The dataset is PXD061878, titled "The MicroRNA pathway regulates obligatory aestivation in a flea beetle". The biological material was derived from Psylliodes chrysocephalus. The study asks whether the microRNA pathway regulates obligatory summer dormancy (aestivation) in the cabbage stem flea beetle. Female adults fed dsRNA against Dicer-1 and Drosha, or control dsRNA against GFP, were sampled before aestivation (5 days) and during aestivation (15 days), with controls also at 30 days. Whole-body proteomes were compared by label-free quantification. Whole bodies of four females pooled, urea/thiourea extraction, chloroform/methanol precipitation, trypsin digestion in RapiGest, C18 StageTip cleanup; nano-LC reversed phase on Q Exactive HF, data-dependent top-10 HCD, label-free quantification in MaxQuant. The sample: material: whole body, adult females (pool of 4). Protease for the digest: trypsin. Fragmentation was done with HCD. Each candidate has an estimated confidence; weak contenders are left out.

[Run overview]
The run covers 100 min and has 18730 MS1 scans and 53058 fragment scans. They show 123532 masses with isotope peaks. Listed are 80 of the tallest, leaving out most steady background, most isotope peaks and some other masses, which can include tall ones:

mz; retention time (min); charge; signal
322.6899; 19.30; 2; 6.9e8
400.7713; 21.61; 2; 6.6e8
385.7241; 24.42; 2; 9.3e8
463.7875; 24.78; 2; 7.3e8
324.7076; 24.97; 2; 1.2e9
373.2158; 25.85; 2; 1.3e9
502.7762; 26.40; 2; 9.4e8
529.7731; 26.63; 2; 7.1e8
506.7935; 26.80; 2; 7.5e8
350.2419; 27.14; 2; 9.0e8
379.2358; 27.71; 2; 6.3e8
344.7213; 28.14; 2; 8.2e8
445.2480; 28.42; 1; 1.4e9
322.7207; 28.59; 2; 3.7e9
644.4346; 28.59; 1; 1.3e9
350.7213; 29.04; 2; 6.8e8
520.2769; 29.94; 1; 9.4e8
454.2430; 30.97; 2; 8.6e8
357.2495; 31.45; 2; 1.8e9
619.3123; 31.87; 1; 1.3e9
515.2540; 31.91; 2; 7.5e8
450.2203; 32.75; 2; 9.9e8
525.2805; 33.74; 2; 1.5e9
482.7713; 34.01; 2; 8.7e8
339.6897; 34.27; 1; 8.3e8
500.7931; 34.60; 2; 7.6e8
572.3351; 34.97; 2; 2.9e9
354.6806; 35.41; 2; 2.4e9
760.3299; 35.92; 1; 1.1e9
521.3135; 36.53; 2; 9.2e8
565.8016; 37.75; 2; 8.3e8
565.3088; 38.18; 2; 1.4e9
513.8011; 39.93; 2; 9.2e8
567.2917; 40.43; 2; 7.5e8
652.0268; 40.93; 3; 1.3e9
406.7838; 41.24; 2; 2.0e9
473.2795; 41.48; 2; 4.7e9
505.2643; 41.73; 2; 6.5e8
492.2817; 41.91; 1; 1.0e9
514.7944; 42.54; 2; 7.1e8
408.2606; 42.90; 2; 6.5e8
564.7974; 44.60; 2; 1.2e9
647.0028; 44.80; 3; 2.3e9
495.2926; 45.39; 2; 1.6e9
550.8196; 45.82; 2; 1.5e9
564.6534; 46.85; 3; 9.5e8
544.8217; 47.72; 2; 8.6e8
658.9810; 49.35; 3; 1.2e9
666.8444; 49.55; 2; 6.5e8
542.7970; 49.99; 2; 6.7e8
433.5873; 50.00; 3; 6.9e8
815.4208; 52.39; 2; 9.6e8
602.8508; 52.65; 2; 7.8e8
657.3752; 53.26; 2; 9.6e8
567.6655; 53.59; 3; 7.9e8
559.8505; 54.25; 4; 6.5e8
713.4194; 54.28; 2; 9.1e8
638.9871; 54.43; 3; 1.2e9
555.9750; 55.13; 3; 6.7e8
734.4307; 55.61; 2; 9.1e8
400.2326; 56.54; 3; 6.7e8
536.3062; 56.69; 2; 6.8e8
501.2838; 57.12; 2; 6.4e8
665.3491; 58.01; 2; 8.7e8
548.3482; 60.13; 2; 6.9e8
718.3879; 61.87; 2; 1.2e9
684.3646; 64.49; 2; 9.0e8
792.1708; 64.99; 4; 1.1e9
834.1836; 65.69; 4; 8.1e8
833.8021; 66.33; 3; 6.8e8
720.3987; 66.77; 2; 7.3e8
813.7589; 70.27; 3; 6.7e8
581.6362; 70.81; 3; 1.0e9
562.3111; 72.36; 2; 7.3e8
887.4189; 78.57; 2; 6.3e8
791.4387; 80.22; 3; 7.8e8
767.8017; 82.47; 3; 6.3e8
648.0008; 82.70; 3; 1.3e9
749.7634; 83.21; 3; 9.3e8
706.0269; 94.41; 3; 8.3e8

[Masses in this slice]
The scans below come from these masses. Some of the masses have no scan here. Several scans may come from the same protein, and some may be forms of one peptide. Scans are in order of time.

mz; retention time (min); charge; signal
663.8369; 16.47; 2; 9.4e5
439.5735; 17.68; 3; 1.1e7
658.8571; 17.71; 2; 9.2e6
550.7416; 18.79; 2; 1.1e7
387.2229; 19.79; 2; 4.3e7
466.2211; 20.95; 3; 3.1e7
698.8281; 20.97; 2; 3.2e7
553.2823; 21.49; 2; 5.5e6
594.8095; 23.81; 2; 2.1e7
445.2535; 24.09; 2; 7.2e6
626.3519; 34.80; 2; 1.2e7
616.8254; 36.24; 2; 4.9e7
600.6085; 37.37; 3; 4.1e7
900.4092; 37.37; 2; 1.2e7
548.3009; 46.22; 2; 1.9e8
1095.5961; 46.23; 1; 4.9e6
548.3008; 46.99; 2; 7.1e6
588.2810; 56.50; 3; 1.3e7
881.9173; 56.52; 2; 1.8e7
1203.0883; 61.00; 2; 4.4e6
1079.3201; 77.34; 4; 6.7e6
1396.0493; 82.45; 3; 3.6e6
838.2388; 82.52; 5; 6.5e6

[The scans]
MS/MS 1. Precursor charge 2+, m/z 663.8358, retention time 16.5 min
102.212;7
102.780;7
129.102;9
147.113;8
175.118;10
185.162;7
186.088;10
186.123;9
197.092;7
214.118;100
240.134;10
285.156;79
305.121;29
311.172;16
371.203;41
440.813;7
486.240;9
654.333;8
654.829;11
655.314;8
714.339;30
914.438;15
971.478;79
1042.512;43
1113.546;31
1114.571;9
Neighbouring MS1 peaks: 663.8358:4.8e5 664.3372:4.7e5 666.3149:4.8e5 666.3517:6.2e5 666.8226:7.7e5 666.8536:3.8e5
Fragment ions: 147.113 y(1), 371.203 y(3), 714.339 y(6), 971.478 y(9), 486.240 y(9)^2, 1042.512 y(10), 1113.546 y(11), 214.118 b(2), 285.156 b(3), 129.102 y(1)-H2O, 197.092 b(2)-NH3, 186.123 a(2), 654.829 precursor-H2O^2, 655.314 precursor-NH3^2, 186.088 int NA
Suggested sequence: VNAAGSIDEVHSK (95%)

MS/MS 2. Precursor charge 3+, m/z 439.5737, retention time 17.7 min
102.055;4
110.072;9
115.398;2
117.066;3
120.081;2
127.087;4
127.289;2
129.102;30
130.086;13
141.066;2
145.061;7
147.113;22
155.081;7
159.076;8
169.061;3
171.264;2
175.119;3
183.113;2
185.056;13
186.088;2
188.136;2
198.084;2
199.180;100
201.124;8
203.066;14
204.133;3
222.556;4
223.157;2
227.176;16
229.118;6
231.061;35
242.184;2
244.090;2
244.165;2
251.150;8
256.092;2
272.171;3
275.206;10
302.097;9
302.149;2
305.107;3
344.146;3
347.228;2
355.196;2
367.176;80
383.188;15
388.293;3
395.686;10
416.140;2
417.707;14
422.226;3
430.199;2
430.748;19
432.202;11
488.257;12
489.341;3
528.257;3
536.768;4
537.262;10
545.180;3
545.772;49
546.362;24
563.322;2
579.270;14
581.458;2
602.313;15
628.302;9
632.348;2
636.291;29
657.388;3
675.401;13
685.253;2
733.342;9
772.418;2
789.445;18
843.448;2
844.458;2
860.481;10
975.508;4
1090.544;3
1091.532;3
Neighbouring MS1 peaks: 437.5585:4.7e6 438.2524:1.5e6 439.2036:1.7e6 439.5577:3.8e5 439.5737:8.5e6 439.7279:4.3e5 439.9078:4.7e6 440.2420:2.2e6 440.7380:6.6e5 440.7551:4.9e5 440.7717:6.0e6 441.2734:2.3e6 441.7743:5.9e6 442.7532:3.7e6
Fragment ions: 147.113 y(1), 275.206 y(2), 388.293 y(3), 489.341 y(4), 546.362 y(5), 675.401 y(6), 789.445 y(7), 860.481 y(8), 430.748 y(8)^2, 975.508 y(9), 488.257 y(9)^2, 1090.544 y(10), 545.772 y(10)^2, 602.313 y(11)^2, 227.176 b(2), 528.257 b(5), 129.102 y(1)-H2O, 130.086 y(1)-NH3, 657.388 y(6)-H2O, 772.418 y(7)-NH3, 843.448 y(8)-NH3, 422.226 y(8)-NH3^2, 536.768 y(10)-H2O^2, 537.262 y(10)-NH3^2, 199.180 a(2), 141.066 int GT-H2O, 159.076 int GT, 186.088 int AN, 201.124 int ID-CO, 203.066 int DD-CO, 229.118 int ID, 231.061 int DD, 242.184 int LK, 244.090 int NE, 302.097 int DDA, 344.146 int IDD, 416.140 int DDAN, 102.055 E immonium, 844.458 y(8)-NH3 isotope
Suggested sequence: LIDDANEGTLKK (99%)
Further peaks fit a co-eluting peptide: SGPGFC[Carbamidomethyl]PR (2+), giving 145.061 b(2), 175.119 y(1), 272.171 y(2), 432.202 y(3), 579.270 y(4), 636.291 y(5), 733.342 y(6)

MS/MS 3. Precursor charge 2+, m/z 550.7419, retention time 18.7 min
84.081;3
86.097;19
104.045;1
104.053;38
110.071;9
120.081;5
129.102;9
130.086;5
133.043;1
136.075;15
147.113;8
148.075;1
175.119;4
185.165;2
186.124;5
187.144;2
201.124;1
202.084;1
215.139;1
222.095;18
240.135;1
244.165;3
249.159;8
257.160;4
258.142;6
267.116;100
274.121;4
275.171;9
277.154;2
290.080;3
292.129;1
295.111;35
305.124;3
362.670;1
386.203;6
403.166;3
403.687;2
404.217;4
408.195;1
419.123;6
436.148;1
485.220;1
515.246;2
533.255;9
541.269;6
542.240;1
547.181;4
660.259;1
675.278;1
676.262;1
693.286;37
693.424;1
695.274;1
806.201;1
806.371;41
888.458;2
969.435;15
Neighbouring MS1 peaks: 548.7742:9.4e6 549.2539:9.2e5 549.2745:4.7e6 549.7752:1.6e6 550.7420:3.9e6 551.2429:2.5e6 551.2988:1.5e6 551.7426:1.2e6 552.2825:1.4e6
Fragment ions: 147.113 y(1), 275.171 y(2), 404.217 y(3), 533.255 y(4), 693.286 y(5), 806.371 y(6), 403.687 y(6)^2, 969.435 y(7), 485.220 y(7)^2, 295.111 b(2), 408.195 b(3), 129.102 y(1)-H2O, 130.086 y(1)-NH3, 257.160 y(2)-H2O, 258.142 y(2)-NH3, 386.203 y(3)-H2O, 515.246 y(4)-H2O, 675.278 y(5)-H2O, 676.262 y(5)-NH3, 267.116 a(2), 249.159 int YI-CO, 274.121 int IC[Carbamidomethyl], 277.154 int YI, 290.080 int C[Carbamidomethyl]E, 403.166 int IC[Carbamidomethyl]E, 419.123 int C[Carbamidomethyl]EE, 547.181 int C[Carbamidomethyl]EEQ, 84.081 K-NH3 immonium, 86.097 L/I immonium, 104.053 M immonium, 133.043 C(cam) immonium, 136.075 Y immonium
Suggested sequence: MYIC[Carbamidomethyl]EEQK (99%)

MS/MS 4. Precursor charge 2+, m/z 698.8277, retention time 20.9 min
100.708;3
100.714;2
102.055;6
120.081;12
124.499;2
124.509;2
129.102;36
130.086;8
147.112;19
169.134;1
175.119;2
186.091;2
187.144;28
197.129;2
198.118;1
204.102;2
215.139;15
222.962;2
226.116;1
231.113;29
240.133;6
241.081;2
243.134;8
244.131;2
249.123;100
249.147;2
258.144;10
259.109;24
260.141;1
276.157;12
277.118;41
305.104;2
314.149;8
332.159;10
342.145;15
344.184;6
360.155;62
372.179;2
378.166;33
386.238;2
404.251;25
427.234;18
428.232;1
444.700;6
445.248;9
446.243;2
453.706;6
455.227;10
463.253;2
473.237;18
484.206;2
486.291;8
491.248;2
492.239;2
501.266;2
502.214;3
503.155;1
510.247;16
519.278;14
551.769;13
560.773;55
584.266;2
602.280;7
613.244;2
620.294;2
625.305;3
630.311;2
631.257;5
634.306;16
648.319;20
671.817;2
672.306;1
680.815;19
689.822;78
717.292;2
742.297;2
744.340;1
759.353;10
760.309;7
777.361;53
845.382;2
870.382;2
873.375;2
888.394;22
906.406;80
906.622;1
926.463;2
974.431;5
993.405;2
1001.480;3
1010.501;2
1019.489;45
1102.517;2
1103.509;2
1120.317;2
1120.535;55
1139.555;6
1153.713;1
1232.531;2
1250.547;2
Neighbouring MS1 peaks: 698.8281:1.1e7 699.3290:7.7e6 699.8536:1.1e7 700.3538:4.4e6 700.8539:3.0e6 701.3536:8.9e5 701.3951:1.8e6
Fragment ions: 147.112 y(1), 276.157 y(2), 404.251 y(3), 519.278 y(4), 648.319 y(5), 777.361 y(6), 906.406 y(7), 453.706 y(7)^2, 1019.489 y(8), 510.247 y(8)^2, 1120.535 y(9), 560.773 y(9)^2, 634.306 y(10)^2, 277.118 b(2), 378.166 b(3), 491.248 b(4), 620.294 b(5), 993.405 b(8), 1250.547 b(10), 129.102 y(1)-H2O, 130.086 y(1)-NH3, 258.144 y(2)-H2O, 386.238 y(3)-H2O, 501.266 y(4)-H2O, 630.311 y(5)-H2O, 759.353 y(6)-H2O, 888.394 y(7)-H2O, 444.700 y(7)-H2O^2, 1001.480 y(8)-H2O, 1102.517 y(9)-H2O, 551.769 y(9)-H2O^2, 625.305 y(10)-H2O^2, 259.109 b(2)-H2O, 360.155 b(3)-H2O, 473.237 b(4)-H2O, 602.280 b(5)-H2O, 1232.531 b(10)-H2O, 102.055 a(1), 249.123 a(2), 463.253 a(4), 689.822 precursor-H2O^2, 187.144 int TL-CO, 197.129 int TL-H2O, 215.139 int TL, 243.134 int LE, 244.131 int DK, 344.184 int TLE, 372.179 int LEE, 502.214 int EEDK, 120.081 F immonium
Suggested sequence: EFTLEEEDKEK (99%)

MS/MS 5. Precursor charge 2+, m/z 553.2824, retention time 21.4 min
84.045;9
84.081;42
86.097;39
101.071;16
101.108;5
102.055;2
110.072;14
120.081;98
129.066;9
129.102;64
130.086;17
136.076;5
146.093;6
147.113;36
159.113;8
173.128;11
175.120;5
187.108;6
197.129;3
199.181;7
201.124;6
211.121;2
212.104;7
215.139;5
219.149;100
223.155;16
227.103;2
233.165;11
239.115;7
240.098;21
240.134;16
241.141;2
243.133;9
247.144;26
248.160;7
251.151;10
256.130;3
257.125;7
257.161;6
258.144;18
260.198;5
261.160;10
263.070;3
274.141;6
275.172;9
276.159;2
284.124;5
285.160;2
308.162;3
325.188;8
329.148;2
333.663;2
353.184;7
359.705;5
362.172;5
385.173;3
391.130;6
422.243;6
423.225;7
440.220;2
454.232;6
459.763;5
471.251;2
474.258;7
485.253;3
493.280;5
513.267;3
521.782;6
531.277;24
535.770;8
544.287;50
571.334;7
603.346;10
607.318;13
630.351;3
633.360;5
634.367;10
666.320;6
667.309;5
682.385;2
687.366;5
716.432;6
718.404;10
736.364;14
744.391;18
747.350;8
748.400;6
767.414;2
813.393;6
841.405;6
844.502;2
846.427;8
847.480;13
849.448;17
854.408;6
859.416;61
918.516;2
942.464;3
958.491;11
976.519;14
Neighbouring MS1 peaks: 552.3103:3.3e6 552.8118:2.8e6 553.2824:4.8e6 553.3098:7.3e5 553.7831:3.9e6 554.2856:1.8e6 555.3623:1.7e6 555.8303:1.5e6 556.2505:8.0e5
Fragment ions: 147.113 y(1), 248.160 y(2), 474.258 y(4), 531.277 y(5), 630.351 y(6), 687.366 y(7), 744.391 y(8), 859.416 y(9), 958.491 y(10), 247.144 b(2), 362.172 b(3), 129.102 y(1)-H2O, 130.086 y(1)-NH3, 513.267 y(5)-H2O, 841.405 y(9)-H2O, 219.149 a(2), 284.124 int GPE, 329.148 int VDGG, 385.173 int GPET, 84.045 E-H2O immonium, 84.081 K-NH3 immonium, 101.108 K immonium, 102.055 E immonium, 120.081 F immonium
Suggested sequence: FVDGGVGPETK (99%)
Further peaks fit a co-eluting peptide: QQLENAFQK (2+), giving 257.125 b(2), 275.172 y(2), 422.243 y(3), 493.280 y(4), 607.318 y(5), 736.364 y(6), 849.448 y(7)

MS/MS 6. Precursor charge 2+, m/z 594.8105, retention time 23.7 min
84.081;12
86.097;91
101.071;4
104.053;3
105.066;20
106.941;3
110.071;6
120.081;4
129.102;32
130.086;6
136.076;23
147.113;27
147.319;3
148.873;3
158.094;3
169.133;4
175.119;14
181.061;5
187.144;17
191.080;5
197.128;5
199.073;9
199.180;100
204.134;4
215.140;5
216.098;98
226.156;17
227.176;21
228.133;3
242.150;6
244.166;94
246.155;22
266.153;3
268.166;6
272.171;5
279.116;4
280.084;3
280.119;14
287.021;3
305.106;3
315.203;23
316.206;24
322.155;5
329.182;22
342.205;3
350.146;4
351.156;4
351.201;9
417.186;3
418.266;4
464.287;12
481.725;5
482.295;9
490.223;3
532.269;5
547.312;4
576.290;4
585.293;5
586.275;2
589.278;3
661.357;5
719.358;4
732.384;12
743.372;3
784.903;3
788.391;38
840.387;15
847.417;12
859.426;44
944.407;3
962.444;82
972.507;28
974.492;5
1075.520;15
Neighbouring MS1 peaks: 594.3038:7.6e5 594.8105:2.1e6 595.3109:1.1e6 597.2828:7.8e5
Relative to scan 2, this peptide measures about 128.09 Da lighter. Shared peaks include scan 2's b(2) and y(1). Moved by the same mass: that scan's y(5) to 418.266 (y(4) here), y(6) to 547.312 (y(5) here), y(7) to 661.357 (y(6) here), y(8) to 732.384 (y(7) here), y(9) to 847.417 (y(8) here).
Fragment ions: 147.113 y(1), 418.266 y(4), 547.312 y(5), 661.357 y(6), 732.384 y(7), 847.417 y(8), 962.444 y(9), 481.725 y(9)^2, 1075.520 y(10), 227.176 b(2), 342.205 b(3), 129.102 y(1)-H2O, 130.086 y(1)-NH3, 199.180 a(2), 84.081 K-NH3 immonium, 86.097 L/I immonium
Suggested sequence: LIDDANEGTLK (99%)

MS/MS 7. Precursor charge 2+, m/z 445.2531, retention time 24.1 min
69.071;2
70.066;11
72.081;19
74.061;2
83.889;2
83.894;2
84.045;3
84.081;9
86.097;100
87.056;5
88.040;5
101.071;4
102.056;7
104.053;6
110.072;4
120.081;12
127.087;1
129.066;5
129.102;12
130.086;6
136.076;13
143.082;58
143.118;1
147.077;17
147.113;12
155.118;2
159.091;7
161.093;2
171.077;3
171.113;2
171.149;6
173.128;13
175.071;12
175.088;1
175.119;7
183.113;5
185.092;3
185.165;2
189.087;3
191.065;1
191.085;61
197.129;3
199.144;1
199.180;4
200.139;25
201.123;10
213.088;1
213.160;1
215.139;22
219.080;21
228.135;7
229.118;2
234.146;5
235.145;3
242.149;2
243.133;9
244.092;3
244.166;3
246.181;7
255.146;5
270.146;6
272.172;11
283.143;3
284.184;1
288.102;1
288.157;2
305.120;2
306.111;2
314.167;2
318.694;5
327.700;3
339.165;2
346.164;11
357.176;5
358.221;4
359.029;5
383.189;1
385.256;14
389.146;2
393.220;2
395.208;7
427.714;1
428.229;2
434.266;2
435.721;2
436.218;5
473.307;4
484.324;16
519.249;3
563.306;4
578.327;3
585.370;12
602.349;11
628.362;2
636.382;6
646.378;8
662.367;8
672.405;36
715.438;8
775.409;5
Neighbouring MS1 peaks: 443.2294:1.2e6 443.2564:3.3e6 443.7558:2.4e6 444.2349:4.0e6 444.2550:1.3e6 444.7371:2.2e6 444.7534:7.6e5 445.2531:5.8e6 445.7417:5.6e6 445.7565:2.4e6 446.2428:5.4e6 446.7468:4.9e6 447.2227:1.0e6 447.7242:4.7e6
Fragment ions: 147.113 y(1), 246.181 y(2), 473.307 y(4), 602.349 y(5), 715.438 y(6), 358.221 y(6)^2, 175.071 b(2), 288.157 b(3), 129.102 y(1)-H2O, 130.086 y(1)-NH3, 393.220 y(7)-NH3^2, 270.146 b(3)-H2O, 147.077 a(2), 339.165 int IEN-H2O, 357.176 int IEN, 72.081 V immonium, 84.045 E-H2O immonium, 84.081 K-NH3 immonium, 86.097 L/I immonium, 87.056 N immonium, 102.056 E immonium
Suggested sequence: SSIENIVK (95%)

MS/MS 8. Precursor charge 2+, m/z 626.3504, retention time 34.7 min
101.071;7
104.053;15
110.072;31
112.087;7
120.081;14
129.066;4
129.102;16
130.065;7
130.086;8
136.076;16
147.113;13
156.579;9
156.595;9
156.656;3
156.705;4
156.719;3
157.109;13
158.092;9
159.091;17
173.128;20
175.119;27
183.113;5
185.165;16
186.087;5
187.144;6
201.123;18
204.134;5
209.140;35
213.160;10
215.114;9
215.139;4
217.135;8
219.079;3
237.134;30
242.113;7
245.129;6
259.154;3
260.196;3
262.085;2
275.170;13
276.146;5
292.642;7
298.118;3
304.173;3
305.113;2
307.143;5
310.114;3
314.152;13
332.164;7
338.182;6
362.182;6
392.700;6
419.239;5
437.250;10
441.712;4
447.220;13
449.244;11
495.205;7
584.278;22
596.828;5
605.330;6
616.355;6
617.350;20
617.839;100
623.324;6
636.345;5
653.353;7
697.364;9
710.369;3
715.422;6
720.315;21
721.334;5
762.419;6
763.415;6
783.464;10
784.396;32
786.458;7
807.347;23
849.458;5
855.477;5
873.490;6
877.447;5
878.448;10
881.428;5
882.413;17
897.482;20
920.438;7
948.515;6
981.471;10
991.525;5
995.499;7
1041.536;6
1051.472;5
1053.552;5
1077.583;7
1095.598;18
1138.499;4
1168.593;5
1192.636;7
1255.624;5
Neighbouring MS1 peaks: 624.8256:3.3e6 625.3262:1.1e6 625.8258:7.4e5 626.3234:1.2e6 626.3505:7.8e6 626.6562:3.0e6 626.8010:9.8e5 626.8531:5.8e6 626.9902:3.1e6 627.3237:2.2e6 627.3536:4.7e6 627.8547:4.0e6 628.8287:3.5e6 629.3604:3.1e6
Fragment ions: 175.119 y(1), 636.345 y(6), 849.458 y(8), 948.515 y(9), 1095.598 y(10), 304.173 b(2), 616.355 b(5), 715.422 b(6), 786.458 b(7), 873.490 b(8), 437.250 b(8)^2, 1077.583 b(10), 157.109 y(1)-H2O, 158.092 y(1)-NH3, 215.114 y(2)-NH3, 362.182 y(3)-NH3, 855.477 b(8)-H2O, 617.350 precursor-H2O^2, 617.839 precursor-NH3^2, 112.087 R-NH3 immonium, 120.081 F immonium
Suggested sequence: RFVNVVASFGR (99%)
Further peaks fit a co-eluting peptide: LSMLSPQGMC[Carbamidomethyl]K (2+), giving 147.113 y(1), 201.123 b(2), 307.143 y(2), 332.164 b(3), 495.205 y(4), 720.315 y(6), 807.347 y(7), 1051.472 y(9), 1138.499 y(10)

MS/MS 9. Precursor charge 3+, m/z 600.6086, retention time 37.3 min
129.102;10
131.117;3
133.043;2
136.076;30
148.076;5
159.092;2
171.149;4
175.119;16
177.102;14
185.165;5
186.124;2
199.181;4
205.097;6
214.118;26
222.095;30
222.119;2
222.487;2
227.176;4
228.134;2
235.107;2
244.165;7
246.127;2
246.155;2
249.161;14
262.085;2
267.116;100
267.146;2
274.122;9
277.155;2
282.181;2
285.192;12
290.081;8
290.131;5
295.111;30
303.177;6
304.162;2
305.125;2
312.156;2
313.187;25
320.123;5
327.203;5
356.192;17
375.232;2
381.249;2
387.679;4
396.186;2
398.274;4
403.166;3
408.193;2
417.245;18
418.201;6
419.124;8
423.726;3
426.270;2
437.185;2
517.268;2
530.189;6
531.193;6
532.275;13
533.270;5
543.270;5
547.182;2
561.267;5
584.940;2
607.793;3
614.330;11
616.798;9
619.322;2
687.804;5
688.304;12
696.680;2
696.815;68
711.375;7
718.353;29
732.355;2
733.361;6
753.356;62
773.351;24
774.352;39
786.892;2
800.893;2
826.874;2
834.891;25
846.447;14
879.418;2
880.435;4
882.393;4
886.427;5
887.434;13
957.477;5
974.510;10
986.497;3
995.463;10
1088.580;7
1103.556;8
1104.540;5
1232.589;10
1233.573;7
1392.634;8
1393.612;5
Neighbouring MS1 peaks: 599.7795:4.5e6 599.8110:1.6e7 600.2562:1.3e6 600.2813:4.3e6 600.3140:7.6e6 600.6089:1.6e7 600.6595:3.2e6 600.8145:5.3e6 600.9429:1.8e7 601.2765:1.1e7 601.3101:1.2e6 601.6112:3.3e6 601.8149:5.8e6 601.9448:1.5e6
Compared with scan 3, the neutral mass is about 699.33 Da heavier. Shared peaks include that scan's b(2) and b(3). Shifted by that mass: that scan's y(1) to 846.447 (y(6) here), y(2) to 974.510 (y(7) here), y(3) to 1103.556 (y(8) here), y(4) to 1232.589 (y(9) here), y(5) to 1392.634 (y(10) here).
Fragment ions: 175.119 y(1), 304.162 y(2), 417.245 y(3), 532.275 y(4), 718.353 y(5), 846.447 y(6), 423.726 y(6)^2, 974.510 y(7), 1103.556 y(8), 1232.589 y(9), 616.798 y(9)^2, 1392.634 y(10), 696.815 y(10)^2, 753.356 y(11)^2, 834.891 y(12)^2, 295.111 b(2), 408.193 b(3), 957.477 y(7)-NH3, 543.270 y(8)-H2O^2, 607.793 y(9)-H2O^2, 687.804 y(10)-H2O^2, 688.304 y(10)-NH3^2, 267.116 a(2), 246.127 int IC[Carbamidomethyl]-CO, 249.161 int YI-CO, 262.085 int C[Carbamidomethyl]E-CO, 274.122 int IC[Carbamidomethyl], 277.155 int YI, 290.081 int C[Carbamidomethyl]E, 403.166 int IC[Carbamidomethyl]E, 419.124 int C[Carbamidomethyl]EE, 437.185 int YIC[Carbamidomethyl], 547.182 int C[Carbamidomethyl]EEQ, 133.043 C(cam) immonium, 136.076 Y immonium, 159.092 W immonium
Suggested sequence: MYIC[Carbamidomethyl]EEQKWDLER (99%)
Further peaks fit a co-eluting peptide: GGVVIPDGMEPK (2+), giving 214.118 b(3), 244.165 y(2), 313.187 b(4), 426.270 b(5), 561.267 y(5), 773.351 y(7)

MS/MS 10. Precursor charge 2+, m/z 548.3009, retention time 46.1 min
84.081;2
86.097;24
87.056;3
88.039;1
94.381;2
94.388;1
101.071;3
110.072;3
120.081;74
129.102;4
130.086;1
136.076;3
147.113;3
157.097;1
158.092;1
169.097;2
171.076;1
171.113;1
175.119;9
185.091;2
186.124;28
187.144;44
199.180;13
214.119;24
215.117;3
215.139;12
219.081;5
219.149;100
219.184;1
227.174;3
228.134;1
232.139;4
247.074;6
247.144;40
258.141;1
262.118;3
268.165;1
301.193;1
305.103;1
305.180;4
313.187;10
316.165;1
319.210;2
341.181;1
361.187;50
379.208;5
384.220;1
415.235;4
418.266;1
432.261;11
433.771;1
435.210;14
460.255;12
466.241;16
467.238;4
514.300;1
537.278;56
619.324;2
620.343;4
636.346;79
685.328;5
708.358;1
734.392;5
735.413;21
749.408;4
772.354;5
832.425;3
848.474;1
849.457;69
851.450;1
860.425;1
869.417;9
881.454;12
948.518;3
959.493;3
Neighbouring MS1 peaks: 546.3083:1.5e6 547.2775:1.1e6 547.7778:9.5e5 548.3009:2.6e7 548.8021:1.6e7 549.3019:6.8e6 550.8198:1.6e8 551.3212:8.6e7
Against scan 8, this peptide measures about 156.10 Da lighter. Recurring here: that scan's y(1), y(6), y(8) and y(9). Moved by the same mass: that scan's b(5) to 460.255 (b(4) here).
Fragment ions: 175.119 y(1), 232.139 y(2), 379.208 y(3), 466.241 y(4), 537.278 y(5), 636.346 y(6), 735.413 y(7), 849.457 y(8), 948.518 y(9), 247.144 b(2), 361.187 b(3), 460.255 b(4), 158.092 y(1)-NH3, 619.324 y(6)-NH3, 832.425 y(8)-NH3, 219.149 a(2), 432.261 a(4), 171.113 int VA, 186.124 int VN-CO, 214.119 int VN, 313.187 int VNV, 87.056 N immonium, 120.081 F immonium
Suggested sequence: FVNVVASFGR (99%)

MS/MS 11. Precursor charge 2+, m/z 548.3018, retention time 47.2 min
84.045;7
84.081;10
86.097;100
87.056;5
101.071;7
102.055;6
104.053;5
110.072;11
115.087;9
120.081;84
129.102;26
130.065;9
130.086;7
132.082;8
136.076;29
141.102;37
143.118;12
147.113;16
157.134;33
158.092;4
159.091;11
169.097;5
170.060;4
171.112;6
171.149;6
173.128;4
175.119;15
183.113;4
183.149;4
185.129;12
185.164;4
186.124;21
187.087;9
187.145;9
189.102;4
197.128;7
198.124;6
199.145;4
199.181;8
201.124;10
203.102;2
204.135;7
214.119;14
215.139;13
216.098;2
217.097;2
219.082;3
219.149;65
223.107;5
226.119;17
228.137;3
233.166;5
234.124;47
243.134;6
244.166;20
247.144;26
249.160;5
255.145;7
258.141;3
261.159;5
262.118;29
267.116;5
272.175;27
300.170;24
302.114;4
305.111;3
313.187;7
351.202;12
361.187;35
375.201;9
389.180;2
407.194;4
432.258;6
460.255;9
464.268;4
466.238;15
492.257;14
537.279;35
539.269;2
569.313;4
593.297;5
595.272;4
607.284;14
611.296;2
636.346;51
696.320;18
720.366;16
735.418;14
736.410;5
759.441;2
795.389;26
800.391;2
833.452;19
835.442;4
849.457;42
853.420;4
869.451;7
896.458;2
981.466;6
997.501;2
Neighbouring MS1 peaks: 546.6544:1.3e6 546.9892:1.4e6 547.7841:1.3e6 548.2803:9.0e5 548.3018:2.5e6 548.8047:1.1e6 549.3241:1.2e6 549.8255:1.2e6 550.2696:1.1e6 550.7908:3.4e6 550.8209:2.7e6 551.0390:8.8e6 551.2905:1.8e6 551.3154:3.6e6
Same precursor as scan 10. Recurring here: that scan's b(3), b(4), y(1), y(4), y(5), y(6), y(7) and y(8).
Fragment ions: 175.119 y(1), 466.238 y(4), 537.279 y(5), 636.346 y(6), 735.418 y(7), 849.457 y(8), 247.144 b(2), 361.187 b(3), 460.255 b(4), 158.092 y(1)-NH3, 219.149 a(2), 432.258 a(4), 313.187 int VNV, 87.056 N immonium, 120.081 F immonium
Suggested sequence: FVNVVASFGR (99%)
Further peaks fit a co-eluting peptide: LWVTEDFGK (2+), giving 147.113 y(1), 204.135 y(2), 300.170 b(2), 351.202 y(3), 595.272 y(5), 696.320 y(6), 795.389 y(7), 981.466 y(8)

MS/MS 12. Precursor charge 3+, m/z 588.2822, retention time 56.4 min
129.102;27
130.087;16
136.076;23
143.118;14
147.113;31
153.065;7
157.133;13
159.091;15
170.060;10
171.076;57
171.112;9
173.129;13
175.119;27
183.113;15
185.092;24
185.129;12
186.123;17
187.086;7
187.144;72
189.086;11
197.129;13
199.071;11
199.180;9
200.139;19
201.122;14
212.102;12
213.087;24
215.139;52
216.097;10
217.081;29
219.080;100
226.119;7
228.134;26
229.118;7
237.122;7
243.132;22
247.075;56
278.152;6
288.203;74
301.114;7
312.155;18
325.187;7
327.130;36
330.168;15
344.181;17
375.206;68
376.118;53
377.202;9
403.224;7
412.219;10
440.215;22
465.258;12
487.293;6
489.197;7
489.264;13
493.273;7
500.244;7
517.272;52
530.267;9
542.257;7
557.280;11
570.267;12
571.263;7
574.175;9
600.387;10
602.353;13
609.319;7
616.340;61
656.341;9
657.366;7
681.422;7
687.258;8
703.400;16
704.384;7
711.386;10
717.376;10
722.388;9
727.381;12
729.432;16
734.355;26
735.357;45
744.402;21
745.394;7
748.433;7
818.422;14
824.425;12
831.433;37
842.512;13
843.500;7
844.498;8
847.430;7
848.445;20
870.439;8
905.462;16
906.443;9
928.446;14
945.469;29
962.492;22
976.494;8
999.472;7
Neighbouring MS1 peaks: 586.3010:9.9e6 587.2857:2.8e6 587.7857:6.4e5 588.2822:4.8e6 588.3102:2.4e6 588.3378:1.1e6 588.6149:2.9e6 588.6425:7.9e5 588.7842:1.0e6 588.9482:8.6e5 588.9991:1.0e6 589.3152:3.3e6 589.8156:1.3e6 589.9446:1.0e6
Fragment ions: 175.119 y(1), 288.203 y(2), 403.224 y(3), 517.272 y(4), 616.340 y(5), 744.402 y(6), 831.433 y(7), 945.469 y(8), 247.075 b(2), 376.118 b(3), 489.197 b(4), 500.244 y(4)-NH3, 727.381 y(6)-NH3, 928.446 y(8)-NH3, 687.258 b(6)-H2O, 219.080 a(2), 312.155 int EIS-H2O, 330.168 int EIS
Suggested sequence: DMEISELNSQVNDLR (99%)
Further peaks fit a co-eluting peptide: DPNLFPDPMK (2+), giving 147.113 y(1), 213.087 b(2), 278.152 y(2), 327.130 b(3), 375.206 y(3), 440.215 b(4), 734.355 y(6)

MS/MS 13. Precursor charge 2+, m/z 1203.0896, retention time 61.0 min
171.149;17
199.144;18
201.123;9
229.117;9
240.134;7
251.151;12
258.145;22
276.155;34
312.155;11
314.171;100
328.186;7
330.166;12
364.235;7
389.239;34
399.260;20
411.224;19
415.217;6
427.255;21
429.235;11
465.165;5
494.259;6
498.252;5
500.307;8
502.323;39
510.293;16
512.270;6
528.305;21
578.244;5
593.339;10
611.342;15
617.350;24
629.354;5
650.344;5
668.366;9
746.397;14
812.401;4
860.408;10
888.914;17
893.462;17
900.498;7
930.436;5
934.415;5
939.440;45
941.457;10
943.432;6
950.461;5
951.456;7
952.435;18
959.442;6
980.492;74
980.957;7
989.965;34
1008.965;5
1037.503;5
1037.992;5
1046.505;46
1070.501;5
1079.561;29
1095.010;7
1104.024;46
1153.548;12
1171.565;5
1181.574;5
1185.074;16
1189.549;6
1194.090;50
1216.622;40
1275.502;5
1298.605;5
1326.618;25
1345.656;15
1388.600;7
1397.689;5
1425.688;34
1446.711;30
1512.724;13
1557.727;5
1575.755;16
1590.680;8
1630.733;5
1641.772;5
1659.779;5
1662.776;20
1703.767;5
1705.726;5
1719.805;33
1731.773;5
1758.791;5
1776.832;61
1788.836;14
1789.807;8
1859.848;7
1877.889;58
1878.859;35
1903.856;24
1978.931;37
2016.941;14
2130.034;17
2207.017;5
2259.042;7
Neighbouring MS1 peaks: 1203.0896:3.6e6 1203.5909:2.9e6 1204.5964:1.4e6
Fragment ions: 276.155 y(2), 389.239 y(3), 502.323 y(4), 617.350 y(5), 746.397 y(6), 893.462 y(7), 980.492 y(8), 1079.561 y(9), 1216.622 y(10), 1345.656 y(11), 1446.711 y(12), 1575.755 y(13), 1662.776 y(14), 1719.805 y(15), 860.408 y(15)^2, 1776.832 y(16), 888.914 y(16)^2, 1877.889 y(17), 939.440 y(17)^2, 1978.931 y(18), 989.965 y(18)^2, 1046.505 y(19)^2, 2207.017 y(20), 1104.024 y(20)^2, 1153.548 y(21)^2, 199.144 b(2), 314.171 b(3), 427.255 b(4), 528.305 b(5), 629.354 b(6), 1189.549 b(12), 1326.618 b(13), 1425.688 b(14), 1512.724 b(15), 1659.779 b(16), 1788.836 b(17), 1903.856 b(18), 952.435 b(18)^2, 2016.941 b(19), 1008.965 b(19)^2, 2130.034 b(20), 2259.042 b(21), 258.145 y(2)-H2O, 1557.727 y(13)-H2O, 1859.848 y(17)-H2O, 930.436 y(17)-H2O^2, 980.957 y(18)-H2O^2, 1037.503 y(19)-H2O^2, 1037.992 y(19)-NH3^2, 1095.010 y(20)-H2O^2, 510.293 b(5)-H2O, 611.342 b(6)-H2O, 668.366 b(7)-H2O, 941.457 b(10)-H2O, 1641.772 b(16)-H2O, 943.432 b(18)-H2O^2, 171.149 a(2), 399.260 a(4), 500.307 a(5), 1397.689 a(14), 1194.090 precursor-H2O^2, 201.123 int DL-CO, 229.117 int DL, 312.155 int DLT-H2O, 328.186 int VDL, 330.166 int DLT, 429.235 int VDLT
Suggested sequence: VVDLTTGGSETEHVSFEDLLEK (99%)

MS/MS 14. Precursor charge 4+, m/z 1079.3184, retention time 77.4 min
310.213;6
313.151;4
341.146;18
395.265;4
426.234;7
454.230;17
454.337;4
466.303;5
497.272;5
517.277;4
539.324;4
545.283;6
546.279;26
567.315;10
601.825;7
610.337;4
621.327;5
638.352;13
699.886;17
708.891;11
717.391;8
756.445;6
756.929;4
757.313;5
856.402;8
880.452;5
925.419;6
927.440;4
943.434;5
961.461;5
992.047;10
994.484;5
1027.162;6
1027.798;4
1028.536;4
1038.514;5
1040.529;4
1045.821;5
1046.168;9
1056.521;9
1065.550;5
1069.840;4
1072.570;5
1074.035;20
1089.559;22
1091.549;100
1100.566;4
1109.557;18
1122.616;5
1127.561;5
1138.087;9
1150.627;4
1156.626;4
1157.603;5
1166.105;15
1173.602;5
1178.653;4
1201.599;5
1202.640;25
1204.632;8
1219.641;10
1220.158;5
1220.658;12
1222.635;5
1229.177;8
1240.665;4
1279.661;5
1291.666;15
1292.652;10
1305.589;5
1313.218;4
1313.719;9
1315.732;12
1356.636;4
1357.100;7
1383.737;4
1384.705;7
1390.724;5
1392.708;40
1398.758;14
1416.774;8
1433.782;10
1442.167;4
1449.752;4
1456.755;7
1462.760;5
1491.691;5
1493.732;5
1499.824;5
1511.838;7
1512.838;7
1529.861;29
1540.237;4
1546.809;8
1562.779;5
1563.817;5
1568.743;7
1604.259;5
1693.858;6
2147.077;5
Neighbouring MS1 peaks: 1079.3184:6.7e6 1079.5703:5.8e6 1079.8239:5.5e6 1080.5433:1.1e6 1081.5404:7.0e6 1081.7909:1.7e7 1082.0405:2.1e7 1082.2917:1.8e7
Fragment ions: 517.277 y(4), 717.391 y(6), 880.452 y(7), 1091.549 y(9), 546.279 y(9)^2, 1204.632 y(10), 1291.666 y(11), 1390.724 y(12), 2147.077 y(19), 1074.035 y(19)^2, 1109.557 y(20)^2, 1166.105 y(21)^2, 1222.635 y(22)^2, 1279.661 y(23)^2, 1392.708 y(25)^2, 454.337 b(4), 1089.559 b(9), 545.283 b(9)^2, 1202.640 b(10), 601.825 b(10)^2, 1315.732 b(11), 1416.774 b(12), 708.891 b(12)^2, 1529.861 b(13), 992.047 b(17)^2, 1240.665 b(22)^2, 1398.758 b(12)-H2O, 699.886 b(12)-H2O^2, 1511.838 b(13)-H2O, 1512.838 b(13)-NH3, 1546.809 b(28)-NH3^2, 341.146 int PEN, 395.265 int ILAP, 454.230 int LPEN, 567.315 int PENIL, 638.352 int PENILA
Suggested sequence: KLVINENYDIITLPENILAPTDDKEAVSIPNYSLVENR via the M+1 peak (98%)

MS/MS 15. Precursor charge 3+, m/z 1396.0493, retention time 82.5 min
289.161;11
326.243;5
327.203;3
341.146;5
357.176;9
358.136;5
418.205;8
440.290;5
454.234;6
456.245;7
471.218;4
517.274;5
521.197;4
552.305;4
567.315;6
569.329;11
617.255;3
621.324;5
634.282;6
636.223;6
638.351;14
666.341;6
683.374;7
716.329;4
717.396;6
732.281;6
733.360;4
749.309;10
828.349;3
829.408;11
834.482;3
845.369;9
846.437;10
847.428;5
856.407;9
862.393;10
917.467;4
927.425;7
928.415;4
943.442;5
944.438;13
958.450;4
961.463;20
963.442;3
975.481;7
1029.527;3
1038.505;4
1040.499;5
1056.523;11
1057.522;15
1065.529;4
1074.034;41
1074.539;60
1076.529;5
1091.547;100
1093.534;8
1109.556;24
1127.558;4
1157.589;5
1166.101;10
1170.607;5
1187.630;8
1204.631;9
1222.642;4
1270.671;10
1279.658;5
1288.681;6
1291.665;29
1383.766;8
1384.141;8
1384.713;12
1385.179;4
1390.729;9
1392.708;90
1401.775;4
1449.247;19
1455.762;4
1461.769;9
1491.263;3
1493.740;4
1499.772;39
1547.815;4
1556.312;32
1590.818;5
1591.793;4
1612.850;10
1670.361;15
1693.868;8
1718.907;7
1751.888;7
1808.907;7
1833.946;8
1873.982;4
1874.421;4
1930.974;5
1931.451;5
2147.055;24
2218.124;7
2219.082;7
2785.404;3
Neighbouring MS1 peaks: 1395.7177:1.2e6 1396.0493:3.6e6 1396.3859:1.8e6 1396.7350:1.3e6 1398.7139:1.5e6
Fragment ions: 289.161 y(2), 418.205 y(3), 517.274 y(4), 717.396 y(6), 1091.547 y(9), 1204.631 y(10), 1291.665 y(11), 1390.729 y(12), 1461.769 y(13), 1590.818 y(14), 1718.907 y(15), 1833.946 y(16), 917.467 y(16)^2, 2147.055 y(19), 1074.034 y(19)^2, 2218.124 y(20), 1109.556 y(20)^2, 1166.101 y(21)^2, 1222.642 y(22)^2, 1279.658 y(23)^2, 1392.708 y(25)^2, 1449.247 y(26)^2, 1499.772 y(27)^2, 1556.312 y(28)^2, 1612.850 y(29)^2, 1670.361 y(30)^2, 1751.888 y(31)^2, 1808.907 y(32)^2, 326.243 b(3), 440.290 b(4), 569.329 b(5), 683.374 b(6), 846.437 b(7), 961.463 b(8), 1074.539 b(9), 1187.630 b(10), 1288.681 b(11), 1401.775 b(12), 1491.263 b(27)^2, 1547.815 b(28)^2, 1930.974 y(17)-H2O, 1065.529 y(19)-NH3^2, 1157.589 y(21)-NH3^2, 552.305 b(5)-NH3, 666.341 b(6)-NH3, 829.408 b(7)-NH3, 943.442 b(8)-H2O, 944.438 b(8)-NH3, 1056.523 b(9)-H2O, 1057.522 b(9)-NH3, 1170.607 b(10)-NH3, 1270.671 b(11)-H2O, 1383.766 b(12)-H2O, 327.203 int VIN, 341.146 int PEN, 357.176 int INE, 358.136 int NEN, 456.245 int VINE, 471.218 int INEN, 521.197 int NENY, 567.315 int PENIL, 638.351 int PENILA
Suggested sequence: LVINENYDIITLPENILAPTDDKEAVSIPNYSLVENR via the M+1 peak (90%)

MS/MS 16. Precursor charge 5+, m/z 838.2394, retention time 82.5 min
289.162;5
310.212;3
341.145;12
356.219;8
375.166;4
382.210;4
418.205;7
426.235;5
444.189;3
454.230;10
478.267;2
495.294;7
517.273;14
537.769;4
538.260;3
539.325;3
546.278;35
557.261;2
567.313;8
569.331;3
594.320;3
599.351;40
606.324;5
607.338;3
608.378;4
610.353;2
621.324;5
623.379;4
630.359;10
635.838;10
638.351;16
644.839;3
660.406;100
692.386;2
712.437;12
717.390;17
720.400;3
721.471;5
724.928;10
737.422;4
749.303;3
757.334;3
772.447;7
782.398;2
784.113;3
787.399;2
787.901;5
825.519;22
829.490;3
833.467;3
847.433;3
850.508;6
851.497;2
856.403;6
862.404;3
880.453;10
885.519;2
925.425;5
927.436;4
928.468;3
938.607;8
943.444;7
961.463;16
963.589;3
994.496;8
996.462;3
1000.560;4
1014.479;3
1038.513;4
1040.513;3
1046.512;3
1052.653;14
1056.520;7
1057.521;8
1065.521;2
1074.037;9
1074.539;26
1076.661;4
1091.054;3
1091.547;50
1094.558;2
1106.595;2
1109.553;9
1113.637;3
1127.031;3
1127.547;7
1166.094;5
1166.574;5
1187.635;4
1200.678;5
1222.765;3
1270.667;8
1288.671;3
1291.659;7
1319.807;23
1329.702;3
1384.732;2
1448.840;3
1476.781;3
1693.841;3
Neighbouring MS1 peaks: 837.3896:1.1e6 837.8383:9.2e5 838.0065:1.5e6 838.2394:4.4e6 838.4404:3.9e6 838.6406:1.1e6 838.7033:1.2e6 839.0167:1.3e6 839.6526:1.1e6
Fragment ions: 289.162 y(2), 418.205 y(3), 517.273 y(4), 630.359 y(5), 717.390 y(6), 880.453 y(7), 994.496 y(8), 1091.547 y(9), 546.278 y(9)^2, 1291.659 y(11), 1074.037 y(19)^2, 1109.553 y(20)^2, 1166.094 y(21)^2, 569.331 b(5), 961.463 b(8), 1074.539 b(9), 1187.635 b(10), 1288.671 b(11), 537.769 y(9)-NH3^2, 787.399 y(14)-NH3^2, 1065.521 y(19)-NH3^2, 943.444 b(8)-H2O, 1057.521 b(9)-NH3, 1270.667 b(11)-H2O, 1384.732 b(12)-NH3, 341.145 int PEN, 375.166 int PNY, 454.230 int LPEN, 557.261 int PTDDK, 567.313 int PENIL, 638.351 int PENILA, 787.901 y(14)-NH3^2 isotope
Suggested sequence: LVINENYDIITLPENILAPTDDKEAVSIPNYSLVENR via the M+2 peak (85%)

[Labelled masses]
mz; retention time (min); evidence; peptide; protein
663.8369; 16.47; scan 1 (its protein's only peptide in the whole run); VNAAGSIDEVHSK; Thymidylate kinase (A0A9P0D4I4) (rests on one peptide)
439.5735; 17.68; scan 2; LIDDANEGTLKK; Troponin I (A0A9P0G3I4)
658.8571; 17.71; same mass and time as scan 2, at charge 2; LIDDANEGTLKK; Troponin I (A0A9P0G3I4)
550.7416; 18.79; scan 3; MYIC[Carbamidomethyl]EEQK; Troponin I (A0A9P0G3I4)
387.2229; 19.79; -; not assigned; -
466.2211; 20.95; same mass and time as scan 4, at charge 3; EFTLEEEDKEK; Troponin I (A0A9P0G3I4)
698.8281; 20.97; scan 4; EFTLEEEDKEK; Troponin I (A0A9P0G3I4)
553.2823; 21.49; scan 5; FVDGGVGPETK; Uncharacterized protein (A0A9P0DBM2)
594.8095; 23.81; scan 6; LIDDANEGTLK; Troponin I (A0A9P0G3I4)
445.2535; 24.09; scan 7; SSIENIVK; Uncharacterized protein (A0A9P0DBM2)
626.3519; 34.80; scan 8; RFVNVVASFGR; Ubiquitin-like domain-containing protein (A0A9P0CRT9)
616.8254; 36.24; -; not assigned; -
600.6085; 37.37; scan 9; MYIC[Carbamidomethyl]EEQKWDLER; Troponin I (A0A9P0G3I4)
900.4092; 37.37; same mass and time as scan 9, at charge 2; MYIC[Carbamidomethyl]EEQKWDLER; Troponin I (A0A9P0G3I4)
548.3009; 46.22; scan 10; FVNVVASFGR; Ubiquitin-like domain-containing protein (A0A9P0CRT9)
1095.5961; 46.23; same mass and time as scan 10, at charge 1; FVNVVASFGR; Ubiquitin-like domain-containing protein (A0A9P0CRT9)
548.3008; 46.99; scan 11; FVNVVASFGR; Ubiquitin-like domain-containing protein (A0A9P0CRT9)
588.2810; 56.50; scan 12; DMEISELNSQVNDLR; a variant or close relative of Troponin I (A0A9P0G3I4)
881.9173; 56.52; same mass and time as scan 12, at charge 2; DMEISELNSQVNDLR; a variant or close relative of Troponin I (A0A9P0G3I4)
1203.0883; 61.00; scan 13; VVDLTTGGSETEHVSFEDLLEK; Troponin I (A0A9P0G3I4)
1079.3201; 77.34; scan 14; KLVINENYDIITLPENILAPTDDKEAVSIPNYSLVENR via the M+1 peak; Troponin I (A0A9P0G3I4)
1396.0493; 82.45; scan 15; LVINENYDIITLPENILAPTDDKEAVSIPNYSLVENR via the M+1 peak; Troponin I (A0A9P0G3I4)
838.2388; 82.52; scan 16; LVINENYDIITLPENILAPTDDKEAVSIPNYSLVENR via the M+2 peak; Troponin I (A0A9P0G3I4)

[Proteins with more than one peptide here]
- Scans 2, 3, 4, 6, 9, 12, 13, 14, 15 and 16: 9 peptides of Troponin I (PSYICH_LOCUS2233, A0A9P0G3I4) or of its close relatives.
- Scans 5 and 7: 2 peptides of Uncharacterized protein (PSYICH_LOCUS15463, A0A9P0DBM2). These scans cover residues 45-55 and 70-77 of its 138 residues.
- Scans 8, 10 and 11: 2 peptides of Ubiquitin-like domain-containing protein (PSYICH_LOCUS6003, A0A9P0CRT9). These scans cover residues 112-122 of its 134 residues.